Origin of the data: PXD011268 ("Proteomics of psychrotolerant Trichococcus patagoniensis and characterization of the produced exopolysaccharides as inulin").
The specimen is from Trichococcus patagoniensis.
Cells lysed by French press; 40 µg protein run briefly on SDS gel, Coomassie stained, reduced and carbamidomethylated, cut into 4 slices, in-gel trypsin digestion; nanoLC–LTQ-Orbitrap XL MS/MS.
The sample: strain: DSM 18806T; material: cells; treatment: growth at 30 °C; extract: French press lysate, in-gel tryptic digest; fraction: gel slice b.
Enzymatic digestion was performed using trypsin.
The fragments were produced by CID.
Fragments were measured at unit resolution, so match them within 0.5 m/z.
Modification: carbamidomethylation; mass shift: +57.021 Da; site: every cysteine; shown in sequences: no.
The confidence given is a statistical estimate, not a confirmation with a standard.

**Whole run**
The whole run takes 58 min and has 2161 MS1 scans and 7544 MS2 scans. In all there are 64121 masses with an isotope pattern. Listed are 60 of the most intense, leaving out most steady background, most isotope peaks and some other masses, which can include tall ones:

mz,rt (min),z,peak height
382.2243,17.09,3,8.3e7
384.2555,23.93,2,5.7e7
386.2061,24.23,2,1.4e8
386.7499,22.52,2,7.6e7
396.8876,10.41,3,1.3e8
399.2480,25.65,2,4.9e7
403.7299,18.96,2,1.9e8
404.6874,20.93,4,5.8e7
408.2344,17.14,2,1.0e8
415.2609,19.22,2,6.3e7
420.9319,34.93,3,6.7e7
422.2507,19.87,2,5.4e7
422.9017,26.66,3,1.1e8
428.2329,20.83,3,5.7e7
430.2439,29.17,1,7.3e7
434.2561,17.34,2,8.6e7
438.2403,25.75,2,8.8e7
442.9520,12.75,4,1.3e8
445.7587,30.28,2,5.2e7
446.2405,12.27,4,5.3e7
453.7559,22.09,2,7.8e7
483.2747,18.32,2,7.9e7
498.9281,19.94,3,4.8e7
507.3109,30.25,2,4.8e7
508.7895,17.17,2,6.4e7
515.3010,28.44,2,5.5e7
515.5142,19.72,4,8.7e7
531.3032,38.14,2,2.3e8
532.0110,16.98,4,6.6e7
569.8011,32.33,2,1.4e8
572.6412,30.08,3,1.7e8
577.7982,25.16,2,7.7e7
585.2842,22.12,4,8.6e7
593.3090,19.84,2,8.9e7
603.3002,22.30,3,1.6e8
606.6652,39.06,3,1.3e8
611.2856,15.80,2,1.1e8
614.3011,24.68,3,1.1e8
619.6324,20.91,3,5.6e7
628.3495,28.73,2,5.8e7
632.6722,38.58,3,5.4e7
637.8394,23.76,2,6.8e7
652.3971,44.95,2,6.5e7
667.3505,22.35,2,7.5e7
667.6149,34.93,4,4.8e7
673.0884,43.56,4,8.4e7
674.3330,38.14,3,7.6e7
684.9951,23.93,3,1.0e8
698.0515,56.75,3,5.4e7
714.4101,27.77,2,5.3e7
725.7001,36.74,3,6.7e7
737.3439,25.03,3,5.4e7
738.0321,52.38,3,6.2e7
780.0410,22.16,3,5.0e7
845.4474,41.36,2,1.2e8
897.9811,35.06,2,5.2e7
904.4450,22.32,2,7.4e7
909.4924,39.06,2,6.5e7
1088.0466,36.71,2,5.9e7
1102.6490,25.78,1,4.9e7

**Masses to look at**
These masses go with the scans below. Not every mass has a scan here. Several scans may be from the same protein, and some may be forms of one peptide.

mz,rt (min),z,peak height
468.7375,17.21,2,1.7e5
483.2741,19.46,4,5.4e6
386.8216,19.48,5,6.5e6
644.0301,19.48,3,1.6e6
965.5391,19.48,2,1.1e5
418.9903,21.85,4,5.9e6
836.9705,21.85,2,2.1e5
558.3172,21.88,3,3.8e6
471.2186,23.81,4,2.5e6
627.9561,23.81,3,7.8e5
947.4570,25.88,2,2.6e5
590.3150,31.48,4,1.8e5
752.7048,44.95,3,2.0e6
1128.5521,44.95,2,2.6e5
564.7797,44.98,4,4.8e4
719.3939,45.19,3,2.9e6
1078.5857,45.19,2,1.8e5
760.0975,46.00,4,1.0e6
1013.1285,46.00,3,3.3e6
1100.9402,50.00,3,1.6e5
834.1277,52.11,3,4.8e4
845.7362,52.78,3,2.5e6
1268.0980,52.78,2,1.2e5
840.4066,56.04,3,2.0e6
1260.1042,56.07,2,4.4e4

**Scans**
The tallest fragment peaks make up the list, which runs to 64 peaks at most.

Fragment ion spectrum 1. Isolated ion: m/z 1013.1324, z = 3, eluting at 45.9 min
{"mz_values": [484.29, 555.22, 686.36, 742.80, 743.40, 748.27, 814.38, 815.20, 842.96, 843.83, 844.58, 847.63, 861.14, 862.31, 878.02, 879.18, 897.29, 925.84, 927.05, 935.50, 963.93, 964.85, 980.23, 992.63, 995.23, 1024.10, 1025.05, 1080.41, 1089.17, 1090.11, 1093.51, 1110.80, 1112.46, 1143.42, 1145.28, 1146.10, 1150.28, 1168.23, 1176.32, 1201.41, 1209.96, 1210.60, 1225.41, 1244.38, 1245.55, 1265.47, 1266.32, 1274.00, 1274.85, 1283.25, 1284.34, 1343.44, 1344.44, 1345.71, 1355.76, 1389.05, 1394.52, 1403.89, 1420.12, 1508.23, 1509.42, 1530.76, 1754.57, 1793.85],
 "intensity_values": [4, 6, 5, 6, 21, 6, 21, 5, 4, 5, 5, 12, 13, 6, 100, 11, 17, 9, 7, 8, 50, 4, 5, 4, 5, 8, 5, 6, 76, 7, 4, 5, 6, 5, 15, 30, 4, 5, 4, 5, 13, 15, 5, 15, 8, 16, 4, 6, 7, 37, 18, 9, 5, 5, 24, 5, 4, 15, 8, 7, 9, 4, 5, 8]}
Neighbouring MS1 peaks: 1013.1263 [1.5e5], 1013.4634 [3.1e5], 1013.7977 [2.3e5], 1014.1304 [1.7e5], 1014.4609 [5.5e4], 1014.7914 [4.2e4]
Possible identities:
- TPEYQELYSGDPQWVTESIAGMAHDGR	confident
From: Formate acetyltransferase (C8U37_10827, A0A2T5IKY9)
Fragment annotation:
* 555.22 = y5
* 743.40 = y7
* 748.27 = b6
* 814.38 = y8
* 815.20 = y8 iso1
* 847.63 = b14++
* 861.14 = b7
* 862.31 = b7 iso1
* 878.02 = y16++
* 897.29 = b15++
* 935.50 = y17++
* 963.93 = y18++
* 1024.10 = b8
* 1025.05 = b8 iso1
* 1089.17 = y20++
* 1112.46 = b19++
* 1143.42 = y11
* 1145.28 = y21++
* 1150.28 = b10-H2O
* 1168.23 = b10
* 1176.32 = b21++
* 1209.96 = y22++
* 1244.38 = y12
* 1245.55 = y12 iso1
* 1274.00 = y23++
* 1283.25 = b11
* 1284.34 = b11 iso1
* 1343.44 = y13
* 1344.44 = y13 iso1
* 1355.76 = y24++
* 1394.52 = b25-H2O++
* 1403.89 = b25++
* 1420.12 = y25++
* 1754.57 = y16

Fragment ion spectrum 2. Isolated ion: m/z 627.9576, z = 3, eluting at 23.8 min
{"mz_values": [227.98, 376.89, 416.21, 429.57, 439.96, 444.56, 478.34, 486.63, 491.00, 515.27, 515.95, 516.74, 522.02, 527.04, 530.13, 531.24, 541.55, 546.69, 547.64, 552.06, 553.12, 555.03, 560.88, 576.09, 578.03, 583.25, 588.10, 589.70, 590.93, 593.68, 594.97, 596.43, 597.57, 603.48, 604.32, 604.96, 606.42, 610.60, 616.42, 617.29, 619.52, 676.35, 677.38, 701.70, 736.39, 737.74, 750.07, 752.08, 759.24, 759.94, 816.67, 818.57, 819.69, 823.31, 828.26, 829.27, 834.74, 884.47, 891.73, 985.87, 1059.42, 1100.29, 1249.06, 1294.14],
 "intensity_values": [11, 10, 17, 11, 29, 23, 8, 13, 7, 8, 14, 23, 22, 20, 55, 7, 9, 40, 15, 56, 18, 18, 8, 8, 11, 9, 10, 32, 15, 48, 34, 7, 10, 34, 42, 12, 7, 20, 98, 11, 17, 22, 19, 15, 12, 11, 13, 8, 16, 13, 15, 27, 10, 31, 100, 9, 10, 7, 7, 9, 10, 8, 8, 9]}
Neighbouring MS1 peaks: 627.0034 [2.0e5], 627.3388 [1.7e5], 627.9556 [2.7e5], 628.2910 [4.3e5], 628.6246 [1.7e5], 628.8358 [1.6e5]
Possible identities:
- NIHYSHSGYFGDDITR	confident
From: CvpA family protein (C8U37_10541, A0A2T5IMU3)
Fragment annotation:
* 227.98 = b2
* 376.89 = b6++
* 439.96 = b8-H2O++
* 530.13 = b9++
* 594.97 = b10-H2O++
* 603.48 = b10++
* 619.52 = y5
* 676.35 = y6
* 759.24 = y13++
* 823.31 = y7
* 828.26 = y14++
* 884.47 = y15++
* 1059.42 = b9

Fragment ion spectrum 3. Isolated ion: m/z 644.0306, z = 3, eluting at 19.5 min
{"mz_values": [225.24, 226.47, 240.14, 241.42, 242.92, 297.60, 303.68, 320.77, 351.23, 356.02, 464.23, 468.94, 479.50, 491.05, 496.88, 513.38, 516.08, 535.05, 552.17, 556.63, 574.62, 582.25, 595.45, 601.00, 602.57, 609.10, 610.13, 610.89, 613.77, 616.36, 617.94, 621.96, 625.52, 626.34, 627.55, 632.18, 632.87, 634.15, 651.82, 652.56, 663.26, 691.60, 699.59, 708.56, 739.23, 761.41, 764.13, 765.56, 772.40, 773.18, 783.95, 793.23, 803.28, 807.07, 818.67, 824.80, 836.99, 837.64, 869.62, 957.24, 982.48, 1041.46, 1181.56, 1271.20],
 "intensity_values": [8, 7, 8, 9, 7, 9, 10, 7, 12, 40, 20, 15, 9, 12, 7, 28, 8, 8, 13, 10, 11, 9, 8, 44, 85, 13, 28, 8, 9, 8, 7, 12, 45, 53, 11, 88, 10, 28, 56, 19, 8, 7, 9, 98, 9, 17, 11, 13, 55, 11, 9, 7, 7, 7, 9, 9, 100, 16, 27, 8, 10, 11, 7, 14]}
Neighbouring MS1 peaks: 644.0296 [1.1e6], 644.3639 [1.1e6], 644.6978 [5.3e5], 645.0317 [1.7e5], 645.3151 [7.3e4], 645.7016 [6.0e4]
Possible identities:
- EKEQIVGFQTEKPLKR	confident
From: Formate acetyltransferase (C8U37_10827, A0A2T5IKY9)
Fragment annotation:
* 240.14 = b2-H2O
* 513.38 = y4
* 601.00 = y15+++
* 602.57 = y10++
* 651.82 = y11++
* 708.56 = y12++
* 772.40 = y13++
* 836.99 = y14++
* 869.62 = b15-H2O++
* 1041.46 = b9-H2O

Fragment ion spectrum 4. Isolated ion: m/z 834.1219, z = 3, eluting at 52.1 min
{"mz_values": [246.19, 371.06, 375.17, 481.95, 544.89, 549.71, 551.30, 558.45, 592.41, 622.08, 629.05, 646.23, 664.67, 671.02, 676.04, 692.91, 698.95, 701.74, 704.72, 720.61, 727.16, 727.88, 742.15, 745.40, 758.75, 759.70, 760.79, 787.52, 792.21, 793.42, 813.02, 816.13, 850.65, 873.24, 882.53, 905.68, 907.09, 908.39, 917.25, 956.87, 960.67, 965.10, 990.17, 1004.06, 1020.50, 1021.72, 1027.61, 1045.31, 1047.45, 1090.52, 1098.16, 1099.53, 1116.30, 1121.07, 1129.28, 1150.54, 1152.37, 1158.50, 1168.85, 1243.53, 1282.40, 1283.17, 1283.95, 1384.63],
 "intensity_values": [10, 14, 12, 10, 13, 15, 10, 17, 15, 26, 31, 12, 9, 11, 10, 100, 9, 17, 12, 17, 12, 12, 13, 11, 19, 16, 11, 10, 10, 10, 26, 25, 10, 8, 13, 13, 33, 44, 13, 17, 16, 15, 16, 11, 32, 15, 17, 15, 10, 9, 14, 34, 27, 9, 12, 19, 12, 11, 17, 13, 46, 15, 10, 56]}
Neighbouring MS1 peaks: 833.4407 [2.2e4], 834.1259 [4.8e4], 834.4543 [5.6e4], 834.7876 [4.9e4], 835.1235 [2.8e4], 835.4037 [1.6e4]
Possible identities:
- FLNTLTNLGAAPEPNLTVLWSTK	fairly confident
From: Formate acetyltransferase (C8U37_10827, A0A2T5IKY9)
Fragment annotation:
* 375.17 = b3
* 549.71 = b11-H2O++
* 692.91 = y12++
* 720.61 = b14++
* 792.21 = y15++
* 905.68 = y17++
* 917.25 = b8
* 956.87 = y18++
* 1045.31 = b10
* 1116.30 = b11
* 1158.50 = y10
* 1384.63 = y12

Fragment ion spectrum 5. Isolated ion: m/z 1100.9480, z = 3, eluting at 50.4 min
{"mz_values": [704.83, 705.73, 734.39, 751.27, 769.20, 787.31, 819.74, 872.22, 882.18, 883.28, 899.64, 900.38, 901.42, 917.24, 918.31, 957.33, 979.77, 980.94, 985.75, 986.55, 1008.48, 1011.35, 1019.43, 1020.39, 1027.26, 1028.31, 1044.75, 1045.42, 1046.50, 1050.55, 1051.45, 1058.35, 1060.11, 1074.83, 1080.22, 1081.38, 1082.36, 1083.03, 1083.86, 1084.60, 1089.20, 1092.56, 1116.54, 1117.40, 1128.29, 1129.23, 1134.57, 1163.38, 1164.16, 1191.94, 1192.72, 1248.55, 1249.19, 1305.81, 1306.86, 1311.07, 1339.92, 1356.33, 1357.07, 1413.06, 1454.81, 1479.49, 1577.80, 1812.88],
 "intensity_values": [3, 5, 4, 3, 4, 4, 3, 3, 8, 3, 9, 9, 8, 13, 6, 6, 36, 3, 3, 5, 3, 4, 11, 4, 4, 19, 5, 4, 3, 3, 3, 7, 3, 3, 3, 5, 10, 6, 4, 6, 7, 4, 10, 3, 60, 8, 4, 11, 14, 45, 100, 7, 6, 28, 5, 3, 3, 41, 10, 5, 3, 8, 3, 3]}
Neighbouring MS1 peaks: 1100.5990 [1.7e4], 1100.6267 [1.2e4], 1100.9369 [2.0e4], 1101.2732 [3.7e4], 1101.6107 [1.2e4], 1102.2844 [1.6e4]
Possible identities:
- FLNTLTNLGAAPEPNLTVLWSTKLPEGFKK selected as M+1	leaning
- FLN(+0.98)TLTNLGAAPEPNLTVLWSTKLPEGFKK	doubtful
From: Formate acetyltransferase (C8U37_10827, A0A2T5IKY9)
Fragment annotation for the first candidate:
* 787.31 = b7-NH3
* 899.64 = b8-H2O
* 900.38 = b8-NH3
* 917.24 = b8
* 918.31 = b8 iso1
* 979.77 = y17++
* 1045.42 = b10
* 1046.50 = b10 iso1
* 1092.56 = y19++
* 1116.54 = b11
* 1117.40 = b11 iso1
* 1128.29 = y20++
* 1134.57 = y10
* 1163.38 = y21++
* 1191.94 = y22++
* 1305.81 = y24++
* 1356.33 = y25++
* 1413.06 = y26++

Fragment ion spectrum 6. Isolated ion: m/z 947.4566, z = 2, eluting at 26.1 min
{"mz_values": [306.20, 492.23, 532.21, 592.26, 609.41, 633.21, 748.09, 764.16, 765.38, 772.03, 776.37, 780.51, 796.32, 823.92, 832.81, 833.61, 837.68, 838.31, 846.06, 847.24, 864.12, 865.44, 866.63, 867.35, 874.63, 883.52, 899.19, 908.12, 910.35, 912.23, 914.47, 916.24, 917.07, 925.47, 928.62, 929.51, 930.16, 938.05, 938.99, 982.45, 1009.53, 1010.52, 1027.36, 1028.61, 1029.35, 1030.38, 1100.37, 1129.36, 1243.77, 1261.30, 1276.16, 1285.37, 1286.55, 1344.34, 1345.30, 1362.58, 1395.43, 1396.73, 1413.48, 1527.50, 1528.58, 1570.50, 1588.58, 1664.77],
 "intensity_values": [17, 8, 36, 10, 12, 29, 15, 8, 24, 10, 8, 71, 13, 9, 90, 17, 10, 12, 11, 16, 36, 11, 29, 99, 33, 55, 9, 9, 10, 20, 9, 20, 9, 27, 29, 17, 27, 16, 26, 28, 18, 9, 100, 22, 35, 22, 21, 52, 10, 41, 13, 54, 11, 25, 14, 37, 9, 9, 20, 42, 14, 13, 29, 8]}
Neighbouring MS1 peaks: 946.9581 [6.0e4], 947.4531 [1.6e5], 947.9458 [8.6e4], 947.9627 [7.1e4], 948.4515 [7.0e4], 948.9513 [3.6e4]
Possible identities:
- KTHNQGVFDAYTPEMR	confident
From: Formate acetyltransferase (C8U37_10827, A0A2T5IKY9)
Fragment annotation:
* 306.20 = y2
* 532.21 = y4
* 592.26 = b5-NH3
* 609.41 = b5
* 633.21 = y5
* 748.09 = b7-NH3
* 764.16 = y13++
* 765.38 = b7
* 796.32 = y6
* 832.81 = y14++
* 867.35 = y7
* 883.52 = y15++
* 912.23 = b8
* 982.45 = y8
* 1027.36 = b9
* 1129.36 = y9
* 1261.30 = b11
* 1285.37 = y11
* 1286.55 = y11 iso1
* 1362.58 = b12
* 1413.48 = y12
* 1527.50 = y13
* 1528.58 = y13 iso1
* 1570.50 = b14-H2O
* 1588.58 = b14
* 1664.77 = y14

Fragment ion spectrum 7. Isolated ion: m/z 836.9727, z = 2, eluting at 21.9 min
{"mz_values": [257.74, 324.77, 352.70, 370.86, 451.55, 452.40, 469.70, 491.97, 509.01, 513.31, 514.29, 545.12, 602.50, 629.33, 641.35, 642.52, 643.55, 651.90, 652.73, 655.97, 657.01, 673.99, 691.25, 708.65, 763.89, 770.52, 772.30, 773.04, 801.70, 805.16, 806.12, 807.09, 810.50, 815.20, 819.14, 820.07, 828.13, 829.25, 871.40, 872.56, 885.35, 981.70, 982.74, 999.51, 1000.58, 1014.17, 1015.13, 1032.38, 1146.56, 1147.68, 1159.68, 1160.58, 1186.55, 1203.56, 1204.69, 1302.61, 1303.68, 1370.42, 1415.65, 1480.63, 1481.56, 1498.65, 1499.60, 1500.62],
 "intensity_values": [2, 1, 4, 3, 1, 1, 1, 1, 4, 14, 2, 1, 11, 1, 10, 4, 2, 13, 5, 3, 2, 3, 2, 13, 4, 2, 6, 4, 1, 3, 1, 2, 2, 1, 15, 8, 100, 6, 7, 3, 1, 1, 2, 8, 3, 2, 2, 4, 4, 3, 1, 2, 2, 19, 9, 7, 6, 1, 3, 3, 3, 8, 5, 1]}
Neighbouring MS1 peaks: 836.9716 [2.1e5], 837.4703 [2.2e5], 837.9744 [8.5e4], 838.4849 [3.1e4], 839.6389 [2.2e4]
Relative to scan 3, this peptide measures about 257.14 Da lighter. The peaks in common include that scan's y4, y10++, y11++, y12++ and y13++.
Possible identities:
- EQIVGFQTEKPLKR	confident
From: Formate acetyltransferase (C8U37_10827, A0A2T5IKY9)
Fragment annotation:
* 513.31 = y4
* 514.29 = y4 iso1
* 602.50 = y10++
* 641.35 = y5
* 642.52 = y5 iso1
* 651.90 = y11++
* 708.65 = y12++
* 770.52 = y6
* 772.30 = y13++
* 828.13 = precursor-H2O++
* 871.40 = y7
* 872.56 = y7 iso1
* 885.35 = b8-H2O
* 999.51 = y8
* 1000.58 = y8 iso1
* 1032.38 = b9
* 1146.56 = y9
* 1147.68 = y9 iso1
* 1186.55 = y10-NH3
* 1203.56 = y10
* 1204.69 = y10 iso1
* 1302.61 = y11
* 1303.68 = y11 iso1
* 1415.65 = y12
* 1480.63 = b13-H2O
* 1498.65 = b13
* 1499.60 = b13 iso1

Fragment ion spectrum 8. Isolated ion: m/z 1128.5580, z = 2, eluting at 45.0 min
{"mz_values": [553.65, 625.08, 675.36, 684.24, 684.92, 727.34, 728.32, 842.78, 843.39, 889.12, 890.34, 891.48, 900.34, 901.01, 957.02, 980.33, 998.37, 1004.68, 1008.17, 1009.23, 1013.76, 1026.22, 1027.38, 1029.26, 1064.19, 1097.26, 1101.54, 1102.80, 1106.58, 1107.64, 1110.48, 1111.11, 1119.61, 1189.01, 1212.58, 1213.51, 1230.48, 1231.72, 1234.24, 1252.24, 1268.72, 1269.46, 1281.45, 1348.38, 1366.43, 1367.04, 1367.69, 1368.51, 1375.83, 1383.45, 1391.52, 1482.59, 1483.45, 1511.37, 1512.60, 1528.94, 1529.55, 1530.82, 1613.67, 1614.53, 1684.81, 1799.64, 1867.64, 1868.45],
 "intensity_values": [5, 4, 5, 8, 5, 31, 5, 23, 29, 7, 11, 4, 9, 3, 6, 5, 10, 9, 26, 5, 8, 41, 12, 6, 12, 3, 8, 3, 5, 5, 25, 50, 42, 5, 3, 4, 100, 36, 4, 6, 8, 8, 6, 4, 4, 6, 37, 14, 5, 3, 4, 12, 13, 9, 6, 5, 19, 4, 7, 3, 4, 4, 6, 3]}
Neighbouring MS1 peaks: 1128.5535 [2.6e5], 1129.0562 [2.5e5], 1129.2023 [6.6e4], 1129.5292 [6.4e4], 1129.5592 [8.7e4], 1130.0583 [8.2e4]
Possible identities:
- ETLLDAMDHPENYPQLTIR	confident
From: Formate acetyltransferase (C8U37_10827, A0A2T5IKY9)
Fragment annotation:
* 625.08 = b6-H2O
* 684.24 = y11++
* 727.34 = y6
* 728.32 = y6 iso1
* 843.39 = y14++
* 889.12 = b8
* 890.34 = y7
* 891.48 = y7 iso1
* 900.34 = y15++
* 957.02 = y16++
* 998.37 = a9
* 1004.68 = y8 or y17-H2O++
* 1008.17 = b9-H2O
* 1009.23 = b9-H2O iso1
* 1026.22 = b9
* 1027.38 = b9 iso1
* 1064.19 = y18++
* 1119.61 = precursor-H2O++
* 1212.58 = y10-H2O
* 1213.51 = y10-NH3
* 1230.48 = y10
* 1348.38 = b12-H2O
* 1366.43 = b12
* 1367.69 = y11
* 1368.51 = y11 iso1
* 1482.59 = y12
* 1483.45 = y12 iso1
* 1511.37 = b13-H2O
* 1529.55 = b13
* 1613.67 = y13
* 1614.53 = y13 iso1
* 1684.81 = y14
* 1799.64 = y15
* 1867.64 = b16
* 1868.45 = b16 iso1

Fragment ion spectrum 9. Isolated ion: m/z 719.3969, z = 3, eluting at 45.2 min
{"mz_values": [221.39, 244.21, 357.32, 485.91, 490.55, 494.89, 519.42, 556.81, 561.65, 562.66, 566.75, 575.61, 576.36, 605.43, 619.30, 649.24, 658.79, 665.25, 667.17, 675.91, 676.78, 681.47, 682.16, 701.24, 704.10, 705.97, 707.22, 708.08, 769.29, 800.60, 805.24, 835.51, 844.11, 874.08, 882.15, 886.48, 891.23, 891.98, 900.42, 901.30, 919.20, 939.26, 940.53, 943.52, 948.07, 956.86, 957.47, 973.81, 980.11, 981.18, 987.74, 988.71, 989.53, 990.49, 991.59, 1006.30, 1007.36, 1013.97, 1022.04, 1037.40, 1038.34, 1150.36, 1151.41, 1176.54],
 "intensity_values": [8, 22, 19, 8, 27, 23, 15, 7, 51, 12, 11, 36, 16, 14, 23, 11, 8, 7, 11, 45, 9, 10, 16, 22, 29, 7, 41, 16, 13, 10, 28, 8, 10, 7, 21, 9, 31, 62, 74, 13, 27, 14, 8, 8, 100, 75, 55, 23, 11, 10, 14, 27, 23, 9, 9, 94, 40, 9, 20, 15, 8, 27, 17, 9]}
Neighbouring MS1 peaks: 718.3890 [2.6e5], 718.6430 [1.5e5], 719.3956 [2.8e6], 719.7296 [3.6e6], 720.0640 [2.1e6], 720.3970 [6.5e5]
Possible identities:
- IPYKYSLDGISNTFSIIPK	confident
From: Formate acetyltransferase (C8U37_10827, A0A2T5IKY9)
Fragment annotation:
* 490.55 = b8++
* 519.42 = b9++
* 566.75 = b10-H2O++
* 575.61 = b10++
* 619.30 = b11++
* 649.24 = y17+++
* 665.25 = b5
* 667.17 = b12-H2O++
* 704.10 = y6
* 800.60 = b14++
* 805.24 = y7
* 844.11 = b15++
* 891.98 = y16++
* 900.42 = b16++
* 919.20 = y8
* 948.07 = b17-H2O++
* 956.86 = b17++
* 973.81 = y17++
* 980.11 = b8
* 1006.30 = y9
* 1007.36 = y9 iso1
* 1022.04 = y18++
* 1037.40 = b9
* 1038.34 = b9 iso1
* 1150.36 = b10
* 1151.41 = b10 iso1
* 1176.54 = y11

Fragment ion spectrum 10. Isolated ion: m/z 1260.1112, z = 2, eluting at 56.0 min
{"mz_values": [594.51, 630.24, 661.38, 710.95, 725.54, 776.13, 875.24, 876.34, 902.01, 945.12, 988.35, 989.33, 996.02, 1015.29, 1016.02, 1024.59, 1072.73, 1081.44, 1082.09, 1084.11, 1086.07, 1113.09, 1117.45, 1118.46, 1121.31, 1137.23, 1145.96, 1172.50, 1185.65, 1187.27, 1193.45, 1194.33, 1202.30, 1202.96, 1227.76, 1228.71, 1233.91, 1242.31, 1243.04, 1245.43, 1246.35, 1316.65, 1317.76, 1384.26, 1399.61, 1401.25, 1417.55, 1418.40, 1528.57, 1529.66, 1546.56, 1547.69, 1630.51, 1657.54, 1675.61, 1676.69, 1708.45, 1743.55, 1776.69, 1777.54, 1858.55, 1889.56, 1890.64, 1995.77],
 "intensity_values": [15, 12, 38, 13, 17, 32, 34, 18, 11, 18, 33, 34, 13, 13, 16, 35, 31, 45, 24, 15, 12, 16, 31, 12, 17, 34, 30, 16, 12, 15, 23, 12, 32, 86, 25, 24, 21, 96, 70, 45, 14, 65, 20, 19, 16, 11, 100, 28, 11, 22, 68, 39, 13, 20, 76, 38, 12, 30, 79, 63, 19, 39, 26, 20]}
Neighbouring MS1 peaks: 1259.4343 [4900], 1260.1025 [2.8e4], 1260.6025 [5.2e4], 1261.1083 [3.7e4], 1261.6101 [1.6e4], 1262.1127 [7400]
Possible identities:
- DLENGTLTEETAQEIVDHFVMK	confident
From: Formate acetyltransferase (C8U37_10827, A0A2T5IKY9)
Fragment annotation:
* 630.24 = b6
* 776.13 = y6
* 875.24 = y7
* 876.34 = y7 iso1
* 988.35 = y8
* 996.02 = y17++
* 1015.29 = y18-H2O++
* 1024.59 = y18++
* 1081.44 = y19++
* 1117.45 = y9
* 1118.46 = y9 iso1
* 1145.96 = y20++
* 1193.45 = y21-H2O++
* 1202.96 = y21++
* 1245.43 = y10
* 1246.35 = y10 iso1
* 1316.65 = y11
* 1317.76 = y11 iso1
* 1399.61 = y12-H2O
* 1417.55 = y12
* 1418.40 = y12 iso1
* 1528.57 = y13-H2O
* 1529.66 = y13-NH3
* 1546.56 = y13
* 1547.69 = y13 iso1
* 1657.54 = y14-H2O
* 1675.61 = y14
* 1676.69 = y14 iso1
* 1743.55 = b16
* 1776.69 = y15
* 1777.54 = y15 iso1
* 1858.55 = b17
* 1995.77 = b18

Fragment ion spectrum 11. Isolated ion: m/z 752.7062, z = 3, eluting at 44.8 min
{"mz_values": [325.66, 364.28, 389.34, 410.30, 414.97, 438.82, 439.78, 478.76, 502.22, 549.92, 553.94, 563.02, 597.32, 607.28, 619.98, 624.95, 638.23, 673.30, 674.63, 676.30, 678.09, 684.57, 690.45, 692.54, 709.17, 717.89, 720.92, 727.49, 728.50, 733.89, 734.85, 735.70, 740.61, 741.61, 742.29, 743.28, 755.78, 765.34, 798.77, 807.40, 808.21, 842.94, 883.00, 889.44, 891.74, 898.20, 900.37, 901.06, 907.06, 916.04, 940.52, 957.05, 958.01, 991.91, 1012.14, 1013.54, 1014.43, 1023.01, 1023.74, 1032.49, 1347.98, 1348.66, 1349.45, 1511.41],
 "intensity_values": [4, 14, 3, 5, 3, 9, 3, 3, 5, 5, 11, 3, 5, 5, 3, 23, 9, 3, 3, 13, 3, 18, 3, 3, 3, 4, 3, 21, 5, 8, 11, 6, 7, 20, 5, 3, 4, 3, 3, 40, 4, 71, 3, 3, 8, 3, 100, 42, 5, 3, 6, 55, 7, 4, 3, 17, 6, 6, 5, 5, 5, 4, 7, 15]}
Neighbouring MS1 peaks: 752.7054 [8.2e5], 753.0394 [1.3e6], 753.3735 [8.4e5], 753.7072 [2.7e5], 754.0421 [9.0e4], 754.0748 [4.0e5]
The same neutral mass as scan 8, at another charge and at about the same time. Shared peaks include scan 8's b8, y6, y11++, y14++, y15++ and y16++.
Possible identities:
- ETLLDAMDHPENYPQLTIR	confident
From: Formate acetyltransferase (C8U37_10827, A0A2T5IKY9)
Fragment annotation:
* 364.28 = y6++
* 389.34 = y3
* 502.22 = y4
* 676.30 = y17+++
* 684.57 = y11++
* 727.49 = y6
* 728.50 = y6 iso1
* 741.61 = y12++
* 765.34 = b13++
* 807.40 = y13++
* 842.94 = y14++
* 889.44 = b8
* 891.74 = y15-H2O++ or y15-NH3++
* 900.37 = y15++
* 957.05 = y16++
* 1013.54 = y17++
* 1348.66 = b12-H2O

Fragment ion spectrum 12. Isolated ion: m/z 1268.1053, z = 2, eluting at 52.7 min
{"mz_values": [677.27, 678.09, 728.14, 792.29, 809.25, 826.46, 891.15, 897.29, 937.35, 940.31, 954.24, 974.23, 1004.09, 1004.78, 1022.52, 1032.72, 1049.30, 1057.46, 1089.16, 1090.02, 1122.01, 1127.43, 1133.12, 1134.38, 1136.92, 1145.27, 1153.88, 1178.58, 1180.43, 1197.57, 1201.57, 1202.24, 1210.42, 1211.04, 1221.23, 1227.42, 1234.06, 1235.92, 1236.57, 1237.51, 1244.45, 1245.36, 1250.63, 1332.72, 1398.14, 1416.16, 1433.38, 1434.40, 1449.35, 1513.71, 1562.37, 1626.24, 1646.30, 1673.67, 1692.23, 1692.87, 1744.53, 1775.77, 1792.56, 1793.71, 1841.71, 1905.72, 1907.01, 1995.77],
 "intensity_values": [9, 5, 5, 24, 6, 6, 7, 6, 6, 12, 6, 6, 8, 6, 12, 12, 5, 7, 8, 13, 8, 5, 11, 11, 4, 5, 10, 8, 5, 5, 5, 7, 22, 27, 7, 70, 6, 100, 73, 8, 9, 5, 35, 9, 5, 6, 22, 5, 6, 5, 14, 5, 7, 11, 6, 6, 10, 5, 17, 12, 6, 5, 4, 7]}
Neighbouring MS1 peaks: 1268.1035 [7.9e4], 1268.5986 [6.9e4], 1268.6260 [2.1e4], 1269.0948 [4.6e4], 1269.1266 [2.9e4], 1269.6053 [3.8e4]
Compared with scan 10, the neutral mass is about 15.99 Da heavier. Shared peaks include that scan's b18. Shifted by that mass: that scan's y6 to 792.29, y7 to 891.15, y9 to 1133.12, y12 to 1433.38, y13 to 1562.37.
Possible identities:
- DLENGTLTEETAQEIVDHFVM(+15.99)K	confident
From: Formate acetyltransferase (C8U37_10827, A0A2T5IKY9)
Fragment annotation:
* 677.27 = y5
* 678.09 = y5 iso1
* 792.29 = y6
* 891.15 = y7
* 1032.72 = y18++
* 1133.12 = y9
* 1153.88 = y20++
* 1210.42 = y21++
* 1244.45 = y10-NH3
* 1245.36 = y10-NH3 iso1
* 1433.38 = y12
* 1434.40 = y12 iso1
* 1562.37 = y13
* 1673.67 = y14-H2O
* 1792.56 = y15
* 1793.71 = y15 iso1
* 1841.71 = b17-NH3
* 1905.72 = y16
* 1995.77 = b18

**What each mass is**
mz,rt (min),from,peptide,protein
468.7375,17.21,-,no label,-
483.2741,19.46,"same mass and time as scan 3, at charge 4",EKEQIVGFQTEKPLKR,Formate acetyltransferase (A0A2T5IKY9)
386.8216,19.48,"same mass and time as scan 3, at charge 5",EKEQIVGFQTEKPLKR,Formate acetyltransferase (A0A2T5IKY9)
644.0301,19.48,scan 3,EKEQIVGFQTEKPLKR,Formate acetyltransferase (A0A2T5IKY9)
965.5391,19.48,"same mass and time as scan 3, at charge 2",EKEQIVGFQTEKPLKR,Formate acetyltransferase (A0A2T5IKY9)
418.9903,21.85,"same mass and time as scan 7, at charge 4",EQIVGFQTEKPLKR,Formate acetyltransferase (A0A2T5IKY9)
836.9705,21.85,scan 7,EQIVGFQTEKPLKR,Formate acetyltransferase (A0A2T5IKY9)
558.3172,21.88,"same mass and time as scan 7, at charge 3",EQIVGFQTEKPLKR,Formate acetyltransferase (A0A2T5IKY9)
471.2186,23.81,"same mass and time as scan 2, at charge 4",NIHYSHSGYFGDDITR,CvpA family protein (A0A2T5IMU3)
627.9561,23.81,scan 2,NIHYSHSGYFGDDITR,CvpA family protein (A0A2T5IMU3)
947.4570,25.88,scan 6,KTHNQGVFDAYTPEMR,Formate acetyltransferase (A0A2T5IKY9)
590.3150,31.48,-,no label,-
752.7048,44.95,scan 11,ETLLDAMDHPENYPQLTIR,Formate acetyltransferase (A0A2T5IKY9)
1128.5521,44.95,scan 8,ETLLDAMDHPENYPQLTIR,Formate acetyltransferase (A0A2T5IKY9)
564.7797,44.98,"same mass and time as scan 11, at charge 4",ETLLDAMDHPENYPQLTIR,Formate acetyltransferase (A0A2T5IKY9)
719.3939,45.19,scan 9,IPYKYSLDGISNTFSIIPK,Formate acetyltransferase (A0A2T5IKY9)
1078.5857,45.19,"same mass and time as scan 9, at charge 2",IPYKYSLDGISNTFSIIPK,Formate acetyltransferase (A0A2T5IKY9)
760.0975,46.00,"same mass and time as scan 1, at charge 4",TPEYQELYSGDPQWVTESIAGMAHDGR,Formate acetyltransferase (A0A2T5IKY9)
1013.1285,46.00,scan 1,TPEYQELYSGDPQWVTESIAGMAHDGR,Formate acetyltransferase (A0A2T5IKY9)
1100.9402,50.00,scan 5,FLNTLTNLGAAPEPNLTVLWSTKLPEGFKK selected as M+1 (modification uncertain),Formate acetyltransferase (A0A2T5IKY9)
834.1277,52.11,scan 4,FLNTLTNLGAAPEPNLTVLWSTK,Formate acetyltransferase (A0A2T5IKY9)
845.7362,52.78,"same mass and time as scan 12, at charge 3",DLENGTLTEETAQEIVDHFVM(+15.99)K,Formate acetyltransferase (A0A2T5IKY9)
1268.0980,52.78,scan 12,DLENGTLTEETAQEIVDHFVM(+15.99)K,Formate acetyltransferase (A0A2T5IKY9)
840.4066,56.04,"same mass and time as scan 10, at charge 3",DLENGTLTEETAQEIVDHFVMK,Formate acetyltransferase (A0A2T5IKY9)
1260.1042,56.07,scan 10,DLENGTLTEETAQEIVDHFVMK,Formate acetyltransferase (A0A2T5IKY9)

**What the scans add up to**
- Scans 1, 3, 4, 5, 6, 7, 8, 9, 10, 11 and 12: 9 peptides of Formate acetyltransferase (C8U37_10827, A0A2T5IKY9). These scans cover residues 85-100, 135-150, 279-300, 309-335, 345-374, 642-660 and 696-714 of its 742 residues.